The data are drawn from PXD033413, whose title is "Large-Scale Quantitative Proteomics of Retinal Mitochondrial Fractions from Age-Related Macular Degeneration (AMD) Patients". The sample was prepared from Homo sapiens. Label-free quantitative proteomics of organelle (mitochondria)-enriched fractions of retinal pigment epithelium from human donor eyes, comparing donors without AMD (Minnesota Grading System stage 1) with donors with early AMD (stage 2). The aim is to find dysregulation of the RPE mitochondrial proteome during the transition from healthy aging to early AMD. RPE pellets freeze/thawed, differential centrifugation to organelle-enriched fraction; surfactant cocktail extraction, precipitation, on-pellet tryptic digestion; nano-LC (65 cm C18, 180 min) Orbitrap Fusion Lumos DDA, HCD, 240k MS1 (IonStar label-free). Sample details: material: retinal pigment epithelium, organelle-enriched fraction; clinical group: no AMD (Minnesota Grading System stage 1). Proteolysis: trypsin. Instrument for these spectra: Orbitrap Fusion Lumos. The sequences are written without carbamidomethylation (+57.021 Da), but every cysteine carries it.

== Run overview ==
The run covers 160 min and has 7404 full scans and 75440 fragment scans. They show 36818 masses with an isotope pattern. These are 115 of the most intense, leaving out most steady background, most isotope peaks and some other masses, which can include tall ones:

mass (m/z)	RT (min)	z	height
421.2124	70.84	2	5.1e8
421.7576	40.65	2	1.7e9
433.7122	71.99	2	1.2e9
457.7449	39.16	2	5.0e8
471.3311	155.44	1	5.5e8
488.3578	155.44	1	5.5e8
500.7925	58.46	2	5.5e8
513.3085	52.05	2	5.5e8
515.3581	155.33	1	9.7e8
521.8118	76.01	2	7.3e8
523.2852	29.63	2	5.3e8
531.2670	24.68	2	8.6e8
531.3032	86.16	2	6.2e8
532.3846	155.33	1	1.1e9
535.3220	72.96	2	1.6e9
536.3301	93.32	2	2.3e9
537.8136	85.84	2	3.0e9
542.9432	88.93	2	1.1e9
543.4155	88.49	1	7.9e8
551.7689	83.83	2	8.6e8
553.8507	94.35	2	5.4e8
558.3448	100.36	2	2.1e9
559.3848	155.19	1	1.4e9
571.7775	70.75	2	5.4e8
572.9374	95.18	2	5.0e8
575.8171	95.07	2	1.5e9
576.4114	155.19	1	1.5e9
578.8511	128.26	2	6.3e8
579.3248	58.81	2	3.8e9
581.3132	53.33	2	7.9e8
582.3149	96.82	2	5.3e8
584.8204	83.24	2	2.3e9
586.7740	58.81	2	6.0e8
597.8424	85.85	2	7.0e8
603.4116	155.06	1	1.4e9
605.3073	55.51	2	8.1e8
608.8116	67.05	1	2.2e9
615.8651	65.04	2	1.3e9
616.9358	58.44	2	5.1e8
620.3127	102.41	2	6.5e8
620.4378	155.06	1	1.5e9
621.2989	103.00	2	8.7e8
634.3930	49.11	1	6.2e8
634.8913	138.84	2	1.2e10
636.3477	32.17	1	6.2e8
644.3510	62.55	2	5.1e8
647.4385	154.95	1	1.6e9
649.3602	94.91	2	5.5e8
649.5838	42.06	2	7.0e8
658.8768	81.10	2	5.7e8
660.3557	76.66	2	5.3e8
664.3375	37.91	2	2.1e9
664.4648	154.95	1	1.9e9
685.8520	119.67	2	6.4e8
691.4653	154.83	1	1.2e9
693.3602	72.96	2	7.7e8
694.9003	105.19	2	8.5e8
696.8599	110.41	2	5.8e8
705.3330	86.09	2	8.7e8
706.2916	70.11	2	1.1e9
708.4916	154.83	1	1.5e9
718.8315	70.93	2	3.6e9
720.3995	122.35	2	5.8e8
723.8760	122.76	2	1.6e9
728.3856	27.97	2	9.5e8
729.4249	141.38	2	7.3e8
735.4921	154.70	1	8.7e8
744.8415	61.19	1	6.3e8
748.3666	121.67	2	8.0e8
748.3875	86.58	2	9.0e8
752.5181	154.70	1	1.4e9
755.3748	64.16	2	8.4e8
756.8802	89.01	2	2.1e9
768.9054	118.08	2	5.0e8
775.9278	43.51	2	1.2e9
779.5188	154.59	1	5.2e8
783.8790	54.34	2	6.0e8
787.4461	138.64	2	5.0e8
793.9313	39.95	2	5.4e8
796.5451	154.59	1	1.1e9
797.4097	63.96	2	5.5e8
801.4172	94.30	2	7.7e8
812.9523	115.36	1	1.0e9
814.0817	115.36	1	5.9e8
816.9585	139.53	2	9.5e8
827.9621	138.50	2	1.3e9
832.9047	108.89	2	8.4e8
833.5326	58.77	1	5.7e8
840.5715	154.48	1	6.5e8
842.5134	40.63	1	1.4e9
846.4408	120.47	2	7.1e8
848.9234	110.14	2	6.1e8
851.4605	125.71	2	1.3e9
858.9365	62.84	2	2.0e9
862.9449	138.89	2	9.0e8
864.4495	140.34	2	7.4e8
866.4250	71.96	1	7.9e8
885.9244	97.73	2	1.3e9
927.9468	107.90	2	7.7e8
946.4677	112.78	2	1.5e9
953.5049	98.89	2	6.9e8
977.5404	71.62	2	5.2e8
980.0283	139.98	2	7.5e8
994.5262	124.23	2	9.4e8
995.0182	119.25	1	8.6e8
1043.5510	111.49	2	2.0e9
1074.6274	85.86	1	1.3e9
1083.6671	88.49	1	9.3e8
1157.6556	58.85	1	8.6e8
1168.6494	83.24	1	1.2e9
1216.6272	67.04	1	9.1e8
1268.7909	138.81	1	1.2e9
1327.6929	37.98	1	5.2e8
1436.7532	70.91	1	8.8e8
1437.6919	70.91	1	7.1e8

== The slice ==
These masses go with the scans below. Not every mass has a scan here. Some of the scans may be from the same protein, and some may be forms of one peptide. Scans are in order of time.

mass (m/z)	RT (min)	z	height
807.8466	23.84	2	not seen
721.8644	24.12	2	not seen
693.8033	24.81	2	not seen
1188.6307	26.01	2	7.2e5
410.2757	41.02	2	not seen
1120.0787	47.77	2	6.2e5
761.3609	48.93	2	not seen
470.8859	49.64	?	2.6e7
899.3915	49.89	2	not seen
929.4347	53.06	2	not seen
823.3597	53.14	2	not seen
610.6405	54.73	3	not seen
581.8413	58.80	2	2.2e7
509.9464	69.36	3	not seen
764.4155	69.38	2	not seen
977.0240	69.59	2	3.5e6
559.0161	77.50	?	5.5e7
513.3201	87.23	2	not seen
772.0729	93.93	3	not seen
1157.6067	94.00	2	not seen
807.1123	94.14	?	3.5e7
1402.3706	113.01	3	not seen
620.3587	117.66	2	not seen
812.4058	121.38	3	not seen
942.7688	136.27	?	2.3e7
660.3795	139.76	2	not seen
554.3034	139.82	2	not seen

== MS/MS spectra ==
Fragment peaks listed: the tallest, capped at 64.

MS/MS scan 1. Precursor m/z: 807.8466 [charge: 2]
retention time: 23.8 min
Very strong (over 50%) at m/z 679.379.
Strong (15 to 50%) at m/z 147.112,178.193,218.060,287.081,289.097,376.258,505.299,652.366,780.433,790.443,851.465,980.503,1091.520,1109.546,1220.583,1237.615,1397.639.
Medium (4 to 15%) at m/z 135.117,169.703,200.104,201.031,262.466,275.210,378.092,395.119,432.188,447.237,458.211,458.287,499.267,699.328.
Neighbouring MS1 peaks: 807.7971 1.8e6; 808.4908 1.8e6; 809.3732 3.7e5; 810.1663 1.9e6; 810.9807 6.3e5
Fragment assignments: 147.112 [y1], 275.210 [y2], 376.258 [y3], 505.299 [y4], 652.366 [y5], 780.433 [y6], 851.465 [y7], 980.503 [y8], 1109.546 [y9], 1237.615 [y10], 1397.639 [y11], 699.328 [y11²⁺], 218.060 [b2], 378.092 [b3], 1091.520 [y9-H2O], 1220.583 [y10-NH3], 200.104 [internal AQ], 289.097 [internal CQ]
Assignment: GCCQEEAQFETKK
Probability correct: 0.99
Source protein: Selenoprotein F (SELENOF, O60613)

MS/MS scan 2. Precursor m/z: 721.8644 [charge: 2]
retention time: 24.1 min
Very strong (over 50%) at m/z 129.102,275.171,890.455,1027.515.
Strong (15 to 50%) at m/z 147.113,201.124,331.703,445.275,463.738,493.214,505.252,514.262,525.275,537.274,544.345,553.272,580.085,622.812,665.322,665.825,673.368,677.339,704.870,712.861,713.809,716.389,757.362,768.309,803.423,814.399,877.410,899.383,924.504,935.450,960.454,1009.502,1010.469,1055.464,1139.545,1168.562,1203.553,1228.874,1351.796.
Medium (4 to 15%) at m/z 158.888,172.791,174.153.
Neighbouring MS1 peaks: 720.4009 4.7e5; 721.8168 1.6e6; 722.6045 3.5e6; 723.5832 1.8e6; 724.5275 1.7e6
Fragment assignments: 147.113 [y1], 275.171 [y3], 445.275 [y5], 544.345 [y6], 716.389 [y8], 803.423 [y9], 890.455 [y10], 1027.515 [y11], 514.262 [y11²⁺], 665.322 [y14²⁺], 201.124 [b2], 553.272 [b5], 899.383 [b9], 1055.464 [b11], 1168.562 [b12], 129.102 [y1-H2O], 1009.502 [y11-H2O], 505.252 [y11-H2O²⁺], 525.275 [a5], 712.861 [precursor-H2O²⁺], 665.825 [y14²⁺ 13C]
Assignment: LSSQHSSGDVGLGAK
Probability correct: 0.99
Source protein: Protein Aster-C (GRAMD1C, Q8IYS0)

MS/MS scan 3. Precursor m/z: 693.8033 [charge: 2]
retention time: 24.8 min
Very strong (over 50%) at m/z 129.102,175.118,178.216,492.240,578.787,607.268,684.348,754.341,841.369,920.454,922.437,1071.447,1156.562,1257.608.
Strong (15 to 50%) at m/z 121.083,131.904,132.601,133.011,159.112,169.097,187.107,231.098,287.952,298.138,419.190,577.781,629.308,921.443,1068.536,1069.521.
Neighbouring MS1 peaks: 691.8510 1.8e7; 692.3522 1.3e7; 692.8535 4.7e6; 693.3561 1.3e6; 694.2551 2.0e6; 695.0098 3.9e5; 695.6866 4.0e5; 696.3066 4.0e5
Fragment assignments: 492.240 [y5], 607.268 [y6], 754.341 [y7], 841.369 [y8], 1071.447 [y10], 187.107 [b2], 129.102 [y1-H2O], 169.097 [b2-H2O], 298.138 [b3-H2O], 159.112 [a2]
Assignment: VSETESFDGNSSK
Probability correct: 0.99
Source protein: Protein Aster-C (GRAMD1C, Q8IYS0)

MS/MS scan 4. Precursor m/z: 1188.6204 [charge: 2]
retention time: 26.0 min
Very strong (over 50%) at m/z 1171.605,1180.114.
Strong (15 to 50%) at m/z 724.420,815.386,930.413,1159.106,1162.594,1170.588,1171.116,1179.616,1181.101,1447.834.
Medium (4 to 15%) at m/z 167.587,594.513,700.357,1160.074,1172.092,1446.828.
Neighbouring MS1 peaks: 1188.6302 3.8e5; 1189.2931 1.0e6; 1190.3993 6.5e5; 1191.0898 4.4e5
Fragment assignments: 700.357 [y7], 815.386 [y8], 930.413 [y9], 1446.828 [b12], 1179.616 [precursor-H2O²⁺], 1180.114 [precursor-NH3²⁺], 1447.834 [b12 13C]
Assignment: QRRPLRPQVVTDDDGQAPEAK
Probability correct: 0.60
Next best: none of these - 0.40
Source protein: Adipocyte plasma membrane-associated protein (APMAP, Q9HDC9), if the peptide is right

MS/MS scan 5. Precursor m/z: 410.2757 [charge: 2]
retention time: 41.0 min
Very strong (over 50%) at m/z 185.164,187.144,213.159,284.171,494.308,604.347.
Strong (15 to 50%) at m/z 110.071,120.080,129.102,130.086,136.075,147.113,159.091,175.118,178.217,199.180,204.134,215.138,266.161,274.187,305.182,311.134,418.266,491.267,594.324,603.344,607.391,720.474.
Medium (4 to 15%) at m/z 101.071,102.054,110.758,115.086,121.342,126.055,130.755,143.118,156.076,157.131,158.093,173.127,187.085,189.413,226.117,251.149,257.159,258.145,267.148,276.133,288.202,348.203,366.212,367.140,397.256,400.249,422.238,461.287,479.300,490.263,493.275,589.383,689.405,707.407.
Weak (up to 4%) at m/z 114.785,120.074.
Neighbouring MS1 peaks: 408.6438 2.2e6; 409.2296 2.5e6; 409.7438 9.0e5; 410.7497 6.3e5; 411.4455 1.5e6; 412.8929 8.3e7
Fragment assignments: 147.113 [y1], 284.171 [y2], 397.256 [y3], 494.308 [y4], 607.391 [y5], 720.474 [y6], 213.159 [b2], 129.102 [y1-H2O], 130.086 [y1-NH3], 266.161 [y2-H2O], 267.148 [y2-NH3], 185.164 [a2], 348.203 [internal PLH], 461.287 [internal LPLH], 110.071 [imm. H]
Assignment: VLLPLHK
Probability correct: 0.95
Source protein: Serine/threonine-protein phosphatase 2A 56 kDa regulatory subunit delta isoform (PPP2R5D, Q14738) (or a close relative)

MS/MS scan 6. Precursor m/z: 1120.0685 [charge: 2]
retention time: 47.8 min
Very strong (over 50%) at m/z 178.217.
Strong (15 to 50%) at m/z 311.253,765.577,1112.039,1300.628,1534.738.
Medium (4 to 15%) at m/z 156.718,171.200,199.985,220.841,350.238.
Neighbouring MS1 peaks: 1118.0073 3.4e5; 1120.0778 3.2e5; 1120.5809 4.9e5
Fragment assignments: 1300.628 [y11], 1534.738 [y13]
Assignment: ILVNHQSFPNEENDVDKIK
Probability correct: 0.60
Next best: none of these - 0.40
Source protein: Ras-related protein Rab-32 (RAB32, Q13637), if the peptide is right

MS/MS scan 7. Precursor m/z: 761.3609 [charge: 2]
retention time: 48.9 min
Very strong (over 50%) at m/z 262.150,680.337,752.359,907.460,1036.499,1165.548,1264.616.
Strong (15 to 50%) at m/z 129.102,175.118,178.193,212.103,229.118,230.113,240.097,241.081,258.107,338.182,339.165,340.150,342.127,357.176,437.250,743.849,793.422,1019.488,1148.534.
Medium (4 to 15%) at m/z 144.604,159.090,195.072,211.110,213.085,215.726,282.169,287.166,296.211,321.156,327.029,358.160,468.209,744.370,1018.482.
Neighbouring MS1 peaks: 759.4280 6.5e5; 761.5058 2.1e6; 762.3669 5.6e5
Fragment assignments: 175.118 [y1], 338.182 [y2], 437.250 [y3], 680.337 [y5], 793.422 [y6], 907.460 [y7], 1036.499 [y8], 1165.548 [y9], 1264.616 [y10], 258.107 [b2], 357.176 [b3], 321.156 [y2-NH3], 1018.482 [y8-H2O], 1019.488 [y8-NH3], 240.097 [b2-H2O], 241.081 [b2-NH3], 339.165 [b3-H2O], 340.150 [b3-NH3], 468.209 [b4-H2O], 230.113 [a2], 752.359 [precursor-H2O²⁺], 229.118 [internal EV], 358.160 [internal EVE]
Assignment: QEVEENLNEVYR
Probability correct: 0.99
Source protein: Integrin beta-4 (ITGB4, P16144)

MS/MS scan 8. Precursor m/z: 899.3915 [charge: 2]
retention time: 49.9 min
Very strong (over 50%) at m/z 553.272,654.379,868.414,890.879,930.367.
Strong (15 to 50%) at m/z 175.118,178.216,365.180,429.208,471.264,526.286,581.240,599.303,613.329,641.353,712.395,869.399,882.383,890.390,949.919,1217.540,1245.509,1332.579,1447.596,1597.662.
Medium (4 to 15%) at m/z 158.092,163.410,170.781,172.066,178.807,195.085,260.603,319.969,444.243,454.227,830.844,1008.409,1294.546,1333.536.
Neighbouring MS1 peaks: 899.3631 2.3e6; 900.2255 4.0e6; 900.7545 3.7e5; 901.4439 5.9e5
Fragment assignments: 175.118 [y1], 553.272 [y5], 868.414 [y8], 1217.540 [y11], 1332.579 [y12], 1447.596 [y13], 195.085 [b2], 581.240 [b5], 930.367 [b8], 1245.509 [b11], 158.092 [y1-NH3], 890.390 [precursor-H2O²⁺], 890.879 [precursor-NH3²⁺]
Assignment: HGRDDSFDSLDSFGSR
Probability correct: 0.90
Source protein: LIM and calponin homology domains-containing protein 1 (LIMCH1, Q9UPQ0)

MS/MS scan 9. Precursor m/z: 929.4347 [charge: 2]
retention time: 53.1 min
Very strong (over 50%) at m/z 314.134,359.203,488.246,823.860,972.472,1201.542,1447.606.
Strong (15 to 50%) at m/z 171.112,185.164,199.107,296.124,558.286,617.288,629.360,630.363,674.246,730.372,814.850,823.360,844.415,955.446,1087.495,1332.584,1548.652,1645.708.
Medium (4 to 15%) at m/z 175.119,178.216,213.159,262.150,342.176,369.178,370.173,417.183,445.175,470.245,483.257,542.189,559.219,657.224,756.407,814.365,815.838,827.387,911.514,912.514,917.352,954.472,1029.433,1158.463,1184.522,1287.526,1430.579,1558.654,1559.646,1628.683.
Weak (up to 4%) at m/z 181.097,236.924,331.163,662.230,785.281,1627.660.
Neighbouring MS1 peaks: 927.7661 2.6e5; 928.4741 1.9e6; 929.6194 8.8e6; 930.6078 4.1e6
Fragment assignments: 175.119 [y1], 262.150 [y2], 359.203 [y3], 488.246 [y4], 617.288 [y5], 730.372 [y6], 844.415 [y7], 972.472 [y8], 1087.495 [y9], 1201.542 [y10], 1332.584 [y11], 1447.606 [y12], 1548.652 [y13], 1645.708 [y14], 823.360 [y14²⁺], 213.159 [b2], 342.176 [y3-NH3], 827.387 [y7-NH3], 955.446 [y8-NH3], 1184.522 [y10-NH3], 1430.579 [y12-NH3], 1628.683 [y14-NH3], 814.850 [y14-NH3²⁺], 185.164 [a2], 171.112 [internal PT-CO], 181.097 [internal PT-H2O], 199.107 [internal PT], 296.124 [internal PTD-H2O], 314.134 [internal PTD], 445.175 [internal PTDM], 559.219 [internal PTDMN], 674.246 [internal PTDMND], 823.860 [y14²⁺ 13C]
Assignment: IVPTDMNDQNLEEPSR
Probability correct: 0.99
Source protein: Alpha-1,2-mannosyltransferase ALG9 (ALG9, Q9H6U8)

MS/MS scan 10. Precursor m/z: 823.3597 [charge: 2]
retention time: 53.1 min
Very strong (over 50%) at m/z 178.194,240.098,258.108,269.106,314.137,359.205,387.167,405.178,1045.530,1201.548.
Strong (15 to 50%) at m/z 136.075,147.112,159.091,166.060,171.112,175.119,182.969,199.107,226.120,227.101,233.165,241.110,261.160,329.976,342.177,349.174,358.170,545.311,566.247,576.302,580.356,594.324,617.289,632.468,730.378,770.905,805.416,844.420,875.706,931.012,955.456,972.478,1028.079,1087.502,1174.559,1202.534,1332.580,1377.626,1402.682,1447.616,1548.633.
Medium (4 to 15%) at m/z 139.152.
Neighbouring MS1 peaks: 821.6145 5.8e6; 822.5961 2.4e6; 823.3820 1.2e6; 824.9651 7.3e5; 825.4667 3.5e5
Compared with scan 9, this peptide measures about 212.15 Da lighter. Recurring here: that scan's y5, y6, y7, y8, y9, y10, y11 and y12.
Fragment assignments: 175.119 [y1], 359.205 [y3], 617.289 [y5], 730.378 [y6], 844.420 [y7], 972.478 [y8], 1087.502 [y9], 1201.548 [y10], 1332.580 [y11], 1447.616 [y12], 199.107 [b2], 314.137 [b3], 342.177 [y3-NH3], 955.456 [y8-NH3], 171.112 [a2]
Assignment: PTDMNDQNLEEPSR
Probability correct: 0.99
Source protein: Alpha-1,2-mannosyltransferase ALG9 (ALG9, Q9H6U8)

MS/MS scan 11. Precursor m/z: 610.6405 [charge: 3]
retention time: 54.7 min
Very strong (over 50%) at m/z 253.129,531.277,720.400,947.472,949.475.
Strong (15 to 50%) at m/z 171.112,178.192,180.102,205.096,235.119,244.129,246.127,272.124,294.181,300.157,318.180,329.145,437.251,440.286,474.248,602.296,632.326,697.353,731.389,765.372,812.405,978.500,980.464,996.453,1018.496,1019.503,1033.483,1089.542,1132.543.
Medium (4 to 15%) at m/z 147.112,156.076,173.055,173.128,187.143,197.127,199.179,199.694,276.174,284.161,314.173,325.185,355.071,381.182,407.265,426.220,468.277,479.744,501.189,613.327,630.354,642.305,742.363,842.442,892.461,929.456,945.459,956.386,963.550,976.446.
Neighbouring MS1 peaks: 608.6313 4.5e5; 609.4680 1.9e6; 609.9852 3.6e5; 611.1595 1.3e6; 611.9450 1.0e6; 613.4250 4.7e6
Fragment assignments: 147.112 [y1], 531.277 [y5], 632.326 [y6], 731.389 [y7], 947.472 [y9], 1018.496 [y10], 1089.542 [y11], 171.112 [b2], 300.157 [b3], 613.327 [b6], 812.405 [b8], 842.442 [y8-H2O], 929.456 [y9-H2O], 314.173 [internal AEL], 329.145 [internal EAQ], 1019.503 [y10 13C]
Assignment: VAELEAQAASEVTPTGEK
Probability correct: 0.99
Source protein: Homer protein homolog 3 (HOMER3, Q9NSC5)

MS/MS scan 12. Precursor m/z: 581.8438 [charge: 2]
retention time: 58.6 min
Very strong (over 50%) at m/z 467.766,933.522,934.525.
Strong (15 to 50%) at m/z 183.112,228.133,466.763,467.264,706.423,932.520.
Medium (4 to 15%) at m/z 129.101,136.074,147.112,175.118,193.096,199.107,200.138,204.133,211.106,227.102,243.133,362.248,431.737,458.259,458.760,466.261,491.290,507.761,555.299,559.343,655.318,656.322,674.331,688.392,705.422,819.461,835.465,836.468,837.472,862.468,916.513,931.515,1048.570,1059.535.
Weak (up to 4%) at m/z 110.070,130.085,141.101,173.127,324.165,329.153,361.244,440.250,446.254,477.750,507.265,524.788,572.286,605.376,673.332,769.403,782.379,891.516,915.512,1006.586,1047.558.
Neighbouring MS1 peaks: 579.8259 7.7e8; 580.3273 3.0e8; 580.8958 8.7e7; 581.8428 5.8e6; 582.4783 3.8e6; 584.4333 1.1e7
Fragment assignments: 175.118 [y1], 555.299 [y4], 440.250 [y7²⁺], 891.516 [b8], 862.468 [y7-NH3], 431.737 [y7-NH3²⁺]
Assignment: LGLPARPWPR
Probability correct: 0.90
Source protein: Mitochondrial amidoxime reducing component 2 (MTARC2, Q969Z3)

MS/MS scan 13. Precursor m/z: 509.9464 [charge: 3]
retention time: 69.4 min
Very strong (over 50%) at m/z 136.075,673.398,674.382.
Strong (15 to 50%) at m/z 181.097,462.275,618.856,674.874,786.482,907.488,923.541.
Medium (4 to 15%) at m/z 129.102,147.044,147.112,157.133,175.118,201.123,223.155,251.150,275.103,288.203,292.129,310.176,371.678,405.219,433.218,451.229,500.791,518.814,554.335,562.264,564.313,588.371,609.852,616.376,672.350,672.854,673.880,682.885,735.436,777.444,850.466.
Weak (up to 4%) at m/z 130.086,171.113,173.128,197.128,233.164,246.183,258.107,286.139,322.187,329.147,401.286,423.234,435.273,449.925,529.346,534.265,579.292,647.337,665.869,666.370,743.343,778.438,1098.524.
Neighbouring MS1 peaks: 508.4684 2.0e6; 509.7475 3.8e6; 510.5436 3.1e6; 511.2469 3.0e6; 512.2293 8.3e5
Fragment assignments: 175.118 [y1], 288.203 [y2], 401.286 [y3], 529.346 [y4], 616.376 [y5], 673.398 [y6], 786.482 [y7], 923.541 [y8], 462.275 [y8²⁺], 518.814 [y9²⁺], 554.335 [y10²⁺], 618.856 [y11²⁺], 682.885 [y12²⁺], 292.129 [b2], 371.678 [b6²⁺], 609.852 [y11-H2O²⁺], 673.880 [y12-H2O²⁺], 275.103 [b2-NH3], 223.155 [internal LH-CO], 251.150 [internal LH], 258.107 [internal QE], 322.187 [internal ALH], 329.147 [internal QEA], 435.273 [internal ALHL], 451.229 [internal EALH], 136.075 [imm. Y]
Assignment: YQEALHLGSQLLR
Probability correct: 0.99
Source protein: 26S proteasome non-ATPase regulatory subunit 11 (PSMD11, O00231)
Looks chimeric with: IGDFGLATVK (2+), giving 147.112 [y1], 171.113 [b2], 246.183 [y2], 286.139 [b3], 588.371 [y6], 735.436 [y7], 850.466 [y8], 907.488 [y9]

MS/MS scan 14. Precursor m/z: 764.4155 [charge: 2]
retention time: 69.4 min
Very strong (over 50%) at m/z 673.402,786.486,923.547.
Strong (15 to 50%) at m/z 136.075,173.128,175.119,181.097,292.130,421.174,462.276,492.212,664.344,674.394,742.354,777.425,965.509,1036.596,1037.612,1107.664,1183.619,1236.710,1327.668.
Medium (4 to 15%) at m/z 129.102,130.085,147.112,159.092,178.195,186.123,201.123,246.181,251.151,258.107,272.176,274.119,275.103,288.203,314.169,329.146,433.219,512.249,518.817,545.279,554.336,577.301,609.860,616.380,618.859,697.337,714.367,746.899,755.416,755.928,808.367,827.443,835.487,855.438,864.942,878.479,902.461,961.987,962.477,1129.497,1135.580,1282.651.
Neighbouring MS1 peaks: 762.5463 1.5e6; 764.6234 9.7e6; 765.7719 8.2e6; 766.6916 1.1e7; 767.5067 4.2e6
The same neutral mass as scan 13, at another charge and at about the same time. Recurring here: scan 13's y5, y6, y7, y8, y8²⁺, y9²⁺, y10²⁺ and y11²⁺.
Fragment assignments: 175.119 [y1], 288.203 [y2], 616.380 [y5], 673.402 [y6], 786.486 [y7], 923.547 [y8], 462.276 [y8²⁺], 518.817 [y9²⁺], 1107.664 [y10], 554.336 [y10²⁺], 1236.710 [y11], 618.859 [y11²⁺], 292.130 [b2], 421.174 [b3], 492.212 [b4], 742.354 [b6], 855.438 [b7], 274.119 [b2-H2O], 275.103 [b2-NH3], 827.443 [a7], 755.416 [precursor-H2O²⁺], 251.151 [internal LH], 314.169 [internal EAL], 329.146 [internal QEA], 136.075 [imm. Y]
Assignment: YQEALHLGSQLLR
Probability correct: 0.99
Source protein: 26S proteasome non-ATPase regulatory subunit 11 (PSMD11, O00231)
Looks chimeric with: TVGSFASTLPTYQR (2+), giving 201.123 [b2], 664.344 [y5], 777.425 [y6], 878.479 [y7], 965.509 [y8], 1183.619 [y10], 1327.668 [y12]

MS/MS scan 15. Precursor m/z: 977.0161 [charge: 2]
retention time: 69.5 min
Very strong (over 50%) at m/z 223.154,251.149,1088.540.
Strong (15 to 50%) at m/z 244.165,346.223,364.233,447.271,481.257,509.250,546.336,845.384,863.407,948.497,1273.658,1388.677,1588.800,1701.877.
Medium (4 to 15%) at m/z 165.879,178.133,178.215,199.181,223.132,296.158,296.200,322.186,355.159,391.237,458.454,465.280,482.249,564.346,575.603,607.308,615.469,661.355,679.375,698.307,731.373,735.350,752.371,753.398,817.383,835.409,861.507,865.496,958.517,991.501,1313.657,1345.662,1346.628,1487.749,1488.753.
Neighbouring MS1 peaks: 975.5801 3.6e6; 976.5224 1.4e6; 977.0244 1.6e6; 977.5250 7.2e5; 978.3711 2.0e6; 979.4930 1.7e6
Fragment assignments: 244.165 [y2], 391.237 [y3], 607.308 [y5], 1088.540 [y9], 1273.658 [y11], 1388.677 [y12], 1487.749 [y13], 1588.800 [y14], 1701.877 [y15], 251.149 [b2], 364.233 [b3], 465.280 [b4], 564.346 [b5], 679.375 [b6], 346.223 [b3-H2O], 447.271 [b4-H2O], 546.336 [b5-H2O], 223.154 [a2], 296.158 [internal PPT], 1488.753 [y13 13C]
Assignment: HIITVDGKPPTWSEFPK as its M+1 isotope
Probability correct: 0.90
Source protein: Fatty acid CoA ligase Acsl3 (ACSL3, O95573)

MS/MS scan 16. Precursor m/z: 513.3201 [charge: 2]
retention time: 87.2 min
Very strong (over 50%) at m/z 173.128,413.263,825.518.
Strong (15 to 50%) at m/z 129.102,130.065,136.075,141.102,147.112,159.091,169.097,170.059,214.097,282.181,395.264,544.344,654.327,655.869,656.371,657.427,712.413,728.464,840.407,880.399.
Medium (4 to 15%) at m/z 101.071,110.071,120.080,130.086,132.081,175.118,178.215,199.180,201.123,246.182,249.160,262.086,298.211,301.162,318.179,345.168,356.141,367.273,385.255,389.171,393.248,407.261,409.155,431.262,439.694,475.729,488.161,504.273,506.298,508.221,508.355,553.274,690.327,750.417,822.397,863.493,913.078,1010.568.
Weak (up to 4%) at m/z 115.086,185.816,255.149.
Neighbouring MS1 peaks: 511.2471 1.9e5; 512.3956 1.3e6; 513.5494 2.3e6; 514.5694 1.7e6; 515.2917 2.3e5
Fragment assignments: 147.112 [y1], 318.179 [y3], 431.262 [y4], 544.344 [y5], 657.427 [y6], 728.464 [y7], 825.518 [y8], 413.263 [y8²⁺], 201.123 [b2], 129.102 [y1-H2O], 130.086 [y1-NH3], 173.128 [a2], 282.181 [internal IPA], 298.211 [internal ALL], 395.264 [internal IPAL]
Assignment: SIPALLLGNK
Probability correct: 0.99
Source protein: Ras-like protein family member 12 (RASL12, Q9NYN1)

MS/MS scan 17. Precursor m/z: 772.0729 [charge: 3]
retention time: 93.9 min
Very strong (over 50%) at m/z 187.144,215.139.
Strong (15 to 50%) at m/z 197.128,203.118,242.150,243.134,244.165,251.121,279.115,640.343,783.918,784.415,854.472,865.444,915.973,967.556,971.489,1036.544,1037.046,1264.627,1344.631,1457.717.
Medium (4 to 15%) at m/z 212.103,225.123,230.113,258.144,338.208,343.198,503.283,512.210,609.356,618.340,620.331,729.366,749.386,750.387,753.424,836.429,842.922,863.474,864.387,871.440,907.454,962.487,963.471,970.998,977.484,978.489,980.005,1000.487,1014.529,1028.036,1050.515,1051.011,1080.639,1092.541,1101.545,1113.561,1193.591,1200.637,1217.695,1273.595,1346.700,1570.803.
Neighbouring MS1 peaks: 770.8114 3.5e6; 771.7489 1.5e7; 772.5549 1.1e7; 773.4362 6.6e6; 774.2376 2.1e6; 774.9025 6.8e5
Fragment assignments: 503.283 [y4], 640.343 [y5], 753.424 [y6], 854.472 [y7], 967.556 [y8], 1080.639 [y9], 1217.695 [y10], 609.356 [y10²⁺], 783.918 [y13²⁺], 865.444 [y14²⁺], 915.973 [y15²⁺], 980.005 [y16²⁺], 1036.544 [y17²⁺], 243.134 [b2], 258.144 [y2-H2O], 907.454 [y15-NH3²⁺], 970.998 [y16-H2O²⁺], 971.489 [y16-NH3²⁺], 1028.036 [y17-NH3²⁺], 225.123 [b2-H2O], 338.208 [b3-H2O], 215.139 [a2], 212.103 [internal QT-H2O], 230.113 [internal QT], 242.150 [internal LQ], 343.198 [internal LQT], 784.415 [y13²⁺ 13C], 1037.046 [y17²⁺ 13C]
Assignment: EILQTYGYEHILTLHNLEK
Probability correct: 0.99
Source protein: Vacuolar protein sorting-associated protein 33A (VPS33A, Q96AX1)

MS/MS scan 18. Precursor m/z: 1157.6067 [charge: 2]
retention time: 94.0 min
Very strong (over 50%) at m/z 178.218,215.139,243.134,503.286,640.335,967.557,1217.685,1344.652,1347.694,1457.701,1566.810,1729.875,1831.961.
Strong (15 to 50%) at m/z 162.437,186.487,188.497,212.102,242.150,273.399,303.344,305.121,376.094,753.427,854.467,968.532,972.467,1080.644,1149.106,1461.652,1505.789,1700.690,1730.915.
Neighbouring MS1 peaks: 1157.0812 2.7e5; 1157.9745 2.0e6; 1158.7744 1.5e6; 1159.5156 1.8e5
Same neutral mass as scan 17, at another charge and at about the same time. Recurring here: that scan's b2, y4, y5, y6, y7, y8, y9 and y10.
Fragment assignments: 503.286 [y4], 640.335 [y5], 753.427 [y6], 854.467 [y7], 967.557 [y8], 1080.644 [y9], 1217.685 [y10], 1566.810 [y13], 1729.875 [y14], 243.134 [b2], 215.139 [a2], 1149.106 [precursor-NH3²⁺], 242.150 [internal LQ]
Assignment: EILQTYGYEHILTLHNLEK
Probability correct: 0.99
Source protein: Vacuolar protein sorting-associated protein 33A (VPS33A, Q96AX1)

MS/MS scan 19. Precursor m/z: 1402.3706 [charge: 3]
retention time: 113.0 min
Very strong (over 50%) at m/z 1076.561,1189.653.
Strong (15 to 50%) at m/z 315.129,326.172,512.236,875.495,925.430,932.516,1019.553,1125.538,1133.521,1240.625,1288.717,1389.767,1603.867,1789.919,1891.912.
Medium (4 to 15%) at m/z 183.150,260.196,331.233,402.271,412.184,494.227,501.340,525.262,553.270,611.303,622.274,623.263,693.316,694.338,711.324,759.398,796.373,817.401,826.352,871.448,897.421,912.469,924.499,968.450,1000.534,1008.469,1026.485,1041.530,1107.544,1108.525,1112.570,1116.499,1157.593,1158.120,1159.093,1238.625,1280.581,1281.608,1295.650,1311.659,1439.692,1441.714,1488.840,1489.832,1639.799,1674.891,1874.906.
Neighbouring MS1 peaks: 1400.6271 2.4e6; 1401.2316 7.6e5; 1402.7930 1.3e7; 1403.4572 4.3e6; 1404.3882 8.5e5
Fragment assignments: -
Assignment: not identified

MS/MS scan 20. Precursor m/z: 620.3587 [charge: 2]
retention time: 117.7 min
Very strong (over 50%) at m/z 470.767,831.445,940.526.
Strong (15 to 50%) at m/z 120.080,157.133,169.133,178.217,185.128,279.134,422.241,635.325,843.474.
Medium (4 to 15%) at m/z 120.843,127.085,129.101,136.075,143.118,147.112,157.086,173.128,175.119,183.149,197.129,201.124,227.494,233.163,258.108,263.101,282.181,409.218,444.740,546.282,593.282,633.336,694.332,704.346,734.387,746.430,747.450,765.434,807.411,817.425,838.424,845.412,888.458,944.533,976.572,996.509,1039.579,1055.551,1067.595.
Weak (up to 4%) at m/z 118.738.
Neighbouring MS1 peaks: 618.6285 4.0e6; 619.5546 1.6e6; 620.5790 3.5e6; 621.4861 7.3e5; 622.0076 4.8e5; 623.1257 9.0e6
Fragment assignments: 175.119 [y1], 633.336 [y5], 843.474 [y7], 422.241 [y7²⁺], 940.526 [y8], 470.767 [y8²⁺], 201.124 [b2], 282.181 [b3-H2O], 173.128 [a2]
Assignment: LSVPPLVEVMR
Probability correct: 0.99
Source protein: Basal cell adhesion molecule (BCAM, P50895)

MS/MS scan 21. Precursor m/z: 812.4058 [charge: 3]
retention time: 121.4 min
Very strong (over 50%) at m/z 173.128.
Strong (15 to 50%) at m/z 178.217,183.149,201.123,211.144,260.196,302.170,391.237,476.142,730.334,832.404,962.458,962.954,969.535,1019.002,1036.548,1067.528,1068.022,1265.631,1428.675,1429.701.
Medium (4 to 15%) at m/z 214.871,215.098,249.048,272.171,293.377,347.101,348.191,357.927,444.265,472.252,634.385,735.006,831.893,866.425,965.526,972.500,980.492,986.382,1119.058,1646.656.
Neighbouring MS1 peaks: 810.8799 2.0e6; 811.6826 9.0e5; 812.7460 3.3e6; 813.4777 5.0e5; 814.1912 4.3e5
Fragment assignments: 260.196 [y2], 391.237 [y3], 980.492 [y8], 1265.631 [y11], 1428.675 [y12], 831.893 [y14²⁺], 962.458 [y17²⁺], 1019.002 [y18²⁺], 1067.528 [y19²⁺], 201.123 [b2], 302.170 [b3], 173.128 [a2], 183.149 [internal PL-CO], 211.144 [internal PL], 472.252 [internal PLGGF], 962.954 [y17²⁺ 13C], 1068.022 [y19²⁺ 13C]
Assignment: SITPLGGFPHYGEVNNDFVMLK
Probability correct: 0.90
Source protein: Ribosomal protein uL3-like (RPL3L, Q92901)

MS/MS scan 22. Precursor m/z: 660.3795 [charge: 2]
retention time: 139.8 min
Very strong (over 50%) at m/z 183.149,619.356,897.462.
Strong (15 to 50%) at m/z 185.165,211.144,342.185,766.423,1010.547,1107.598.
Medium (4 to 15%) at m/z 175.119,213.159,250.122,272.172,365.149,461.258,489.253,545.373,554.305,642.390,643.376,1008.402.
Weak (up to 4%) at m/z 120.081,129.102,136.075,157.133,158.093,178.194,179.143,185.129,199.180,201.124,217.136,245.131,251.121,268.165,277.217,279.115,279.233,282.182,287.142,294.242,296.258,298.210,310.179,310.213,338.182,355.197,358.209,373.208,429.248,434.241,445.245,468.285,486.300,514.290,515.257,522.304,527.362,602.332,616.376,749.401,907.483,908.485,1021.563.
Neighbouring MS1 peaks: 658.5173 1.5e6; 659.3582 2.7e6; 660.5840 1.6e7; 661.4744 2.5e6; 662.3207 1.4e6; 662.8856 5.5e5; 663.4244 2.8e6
Fragment assignments: 175.119 [y1], 338.182 [y2], 522.304 [y4], 619.356 [y5], 310.179 [y5²⁺], 766.423 [y6], 897.462 [y7], 1010.547 [y8], 1107.598 [y9], 554.305 [y9²⁺], 213.159 [b2], 310.213 [b3], 158.093 [y1-NH3], 434.241 [y3-NH3], 602.332 [y5-NH3], 749.401 [y6-NH3], 185.165 [a2], 157.133 [internal AL-CO], 183.149 [internal LP-CO], 185.129 [internal AL], 211.144 [internal LP], 217.136 [internal IM-CO], 245.131 [internal IM], 251.121 [internal MF-CO], 279.115 [internal MF], 282.182 [internal PAL], 342.185 [internal PIM], 429.248 [internal FPAL], 445.245 [internal PALY], 489.253 [internal PIMF], 120.081 [imm. F], 136.075 [imm. Y]
Assignment: VLPIMFPALYR
Probability correct: 0.99
Source protein: Serine/threonine-protein phosphatase 2A 56 kDa regulatory subunit delta isoform (PPP2R5D, Q14738)

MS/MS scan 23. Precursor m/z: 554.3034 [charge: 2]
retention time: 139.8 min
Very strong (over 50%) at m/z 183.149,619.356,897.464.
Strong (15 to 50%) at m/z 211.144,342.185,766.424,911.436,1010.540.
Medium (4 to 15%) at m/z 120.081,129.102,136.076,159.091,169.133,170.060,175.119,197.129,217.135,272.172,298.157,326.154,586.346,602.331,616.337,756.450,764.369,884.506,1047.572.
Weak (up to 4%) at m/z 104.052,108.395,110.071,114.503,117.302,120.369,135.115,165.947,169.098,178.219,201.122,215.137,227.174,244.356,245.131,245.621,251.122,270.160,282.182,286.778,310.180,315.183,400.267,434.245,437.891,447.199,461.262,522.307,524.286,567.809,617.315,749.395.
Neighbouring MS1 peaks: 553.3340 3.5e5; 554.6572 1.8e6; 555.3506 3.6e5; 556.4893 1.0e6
Relative to scan 22, this peptide measures about 212.15 Da lighter. Shared peaks include that scan's y1, y4, y5, y5²⁺, y6, y7 and y8.
Fragment assignments: 175.119 [y1], 522.307 [y4], 619.356 [y5], 310.180 [y5²⁺], 766.424 [y6], 897.464 [y7], 1010.540 [y8], 211.144 [b2], 342.185 [b3], 602.331 [y5-NH3], 749.395 [y6-NH3], 183.149 [a2], 169.098 [internal PA], 217.135 [internal IM-CO], 245.131 [internal IM], 282.182 [internal PAL], 104.052 [imm. M], 120.081 [imm. F], 136.076 [imm. Y]
Assignment: PIMFPALYR
Probability correct: 0.99
Source protein: Serine/threonine-protein phosphatase 2A 56 kDa regulatory subunit delta isoform (PPP2R5D, Q14738)

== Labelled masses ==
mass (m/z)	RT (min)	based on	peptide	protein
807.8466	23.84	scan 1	GCCQEEAQFETKK	SELENOF
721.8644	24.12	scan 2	LSSQHSSGDVGLGAK	GRAMD1C
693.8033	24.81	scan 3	VSETESFDGNSSK	GRAMD1C
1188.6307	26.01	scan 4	QRRPLRPQVVTDDDGQAPEAK (uncertain)	APMAP, if the peptide is right
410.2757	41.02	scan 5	VLLPLHK	PPP2R5D (or a close relative)
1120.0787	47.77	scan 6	ILVNHQSFPNEENDVDKIK (uncertain)	RAB32, if the peptide is right
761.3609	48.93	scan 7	QEVEENLNEVYR	ITGB4
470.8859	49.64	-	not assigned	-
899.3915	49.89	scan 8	HGRDDSFDSLDSFGSR	LIMCH1
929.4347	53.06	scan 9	IVPTDMNDQNLEEPSR	ALG9
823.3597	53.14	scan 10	PTDMNDQNLEEPSR	ALG9
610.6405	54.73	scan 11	VAELEAQAASEVTPTGEK	HOMER3
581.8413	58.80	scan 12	LGLPARPWPR	MTARC2
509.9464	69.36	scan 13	YQEALHLGSQLLR	PSMD11
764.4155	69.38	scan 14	YQEALHLGSQLLR	PSMD11
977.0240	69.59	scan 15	HIITVDGKPPTWSEFPK as its M+1 isotope	ACSL3
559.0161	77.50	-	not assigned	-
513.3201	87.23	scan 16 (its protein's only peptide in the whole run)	SIPALLLGNK	RASL12 (rests on one peptide)
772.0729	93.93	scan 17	EILQTYGYEHILTLHNLEK	VPS33A
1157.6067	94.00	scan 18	EILQTYGYEHILTLHNLEK	VPS33A
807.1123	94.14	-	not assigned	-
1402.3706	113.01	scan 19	not assigned	-
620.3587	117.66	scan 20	LSVPPLVEVMR	BCAM
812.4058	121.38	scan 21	SITPLGGFPHYGEVNNDFVMLK	RPL3L
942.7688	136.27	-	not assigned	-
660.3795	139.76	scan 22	VLPIMFPALYR	PPP2R5D
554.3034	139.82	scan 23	PIMFPALYR	PPP2R5D

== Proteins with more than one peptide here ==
- Scans 2 and 3: 2 peptides of Protein Aster-C (GRAMD1C, Q8IYS0). These scans cover residues 250-262 and 526-540 of its 662 residues.
- Scans 5, 22 and 23: 3 peptides of Serine/threonine-protein phosphatase 2A 56 kDa regulatory subunit delta isoform (PPP2R5D, Q14738). These scans cover residues 326-332 and 442-452 of its 602 residues. 1 of the peptides could also come from a close relative.
- Scans 9 and 10: 2 peptides of Alpha-1,2-mannosyltransferase ALG9 (ALG9, Q9H6U8). These scans cover residues 511-526 of its 611 residues.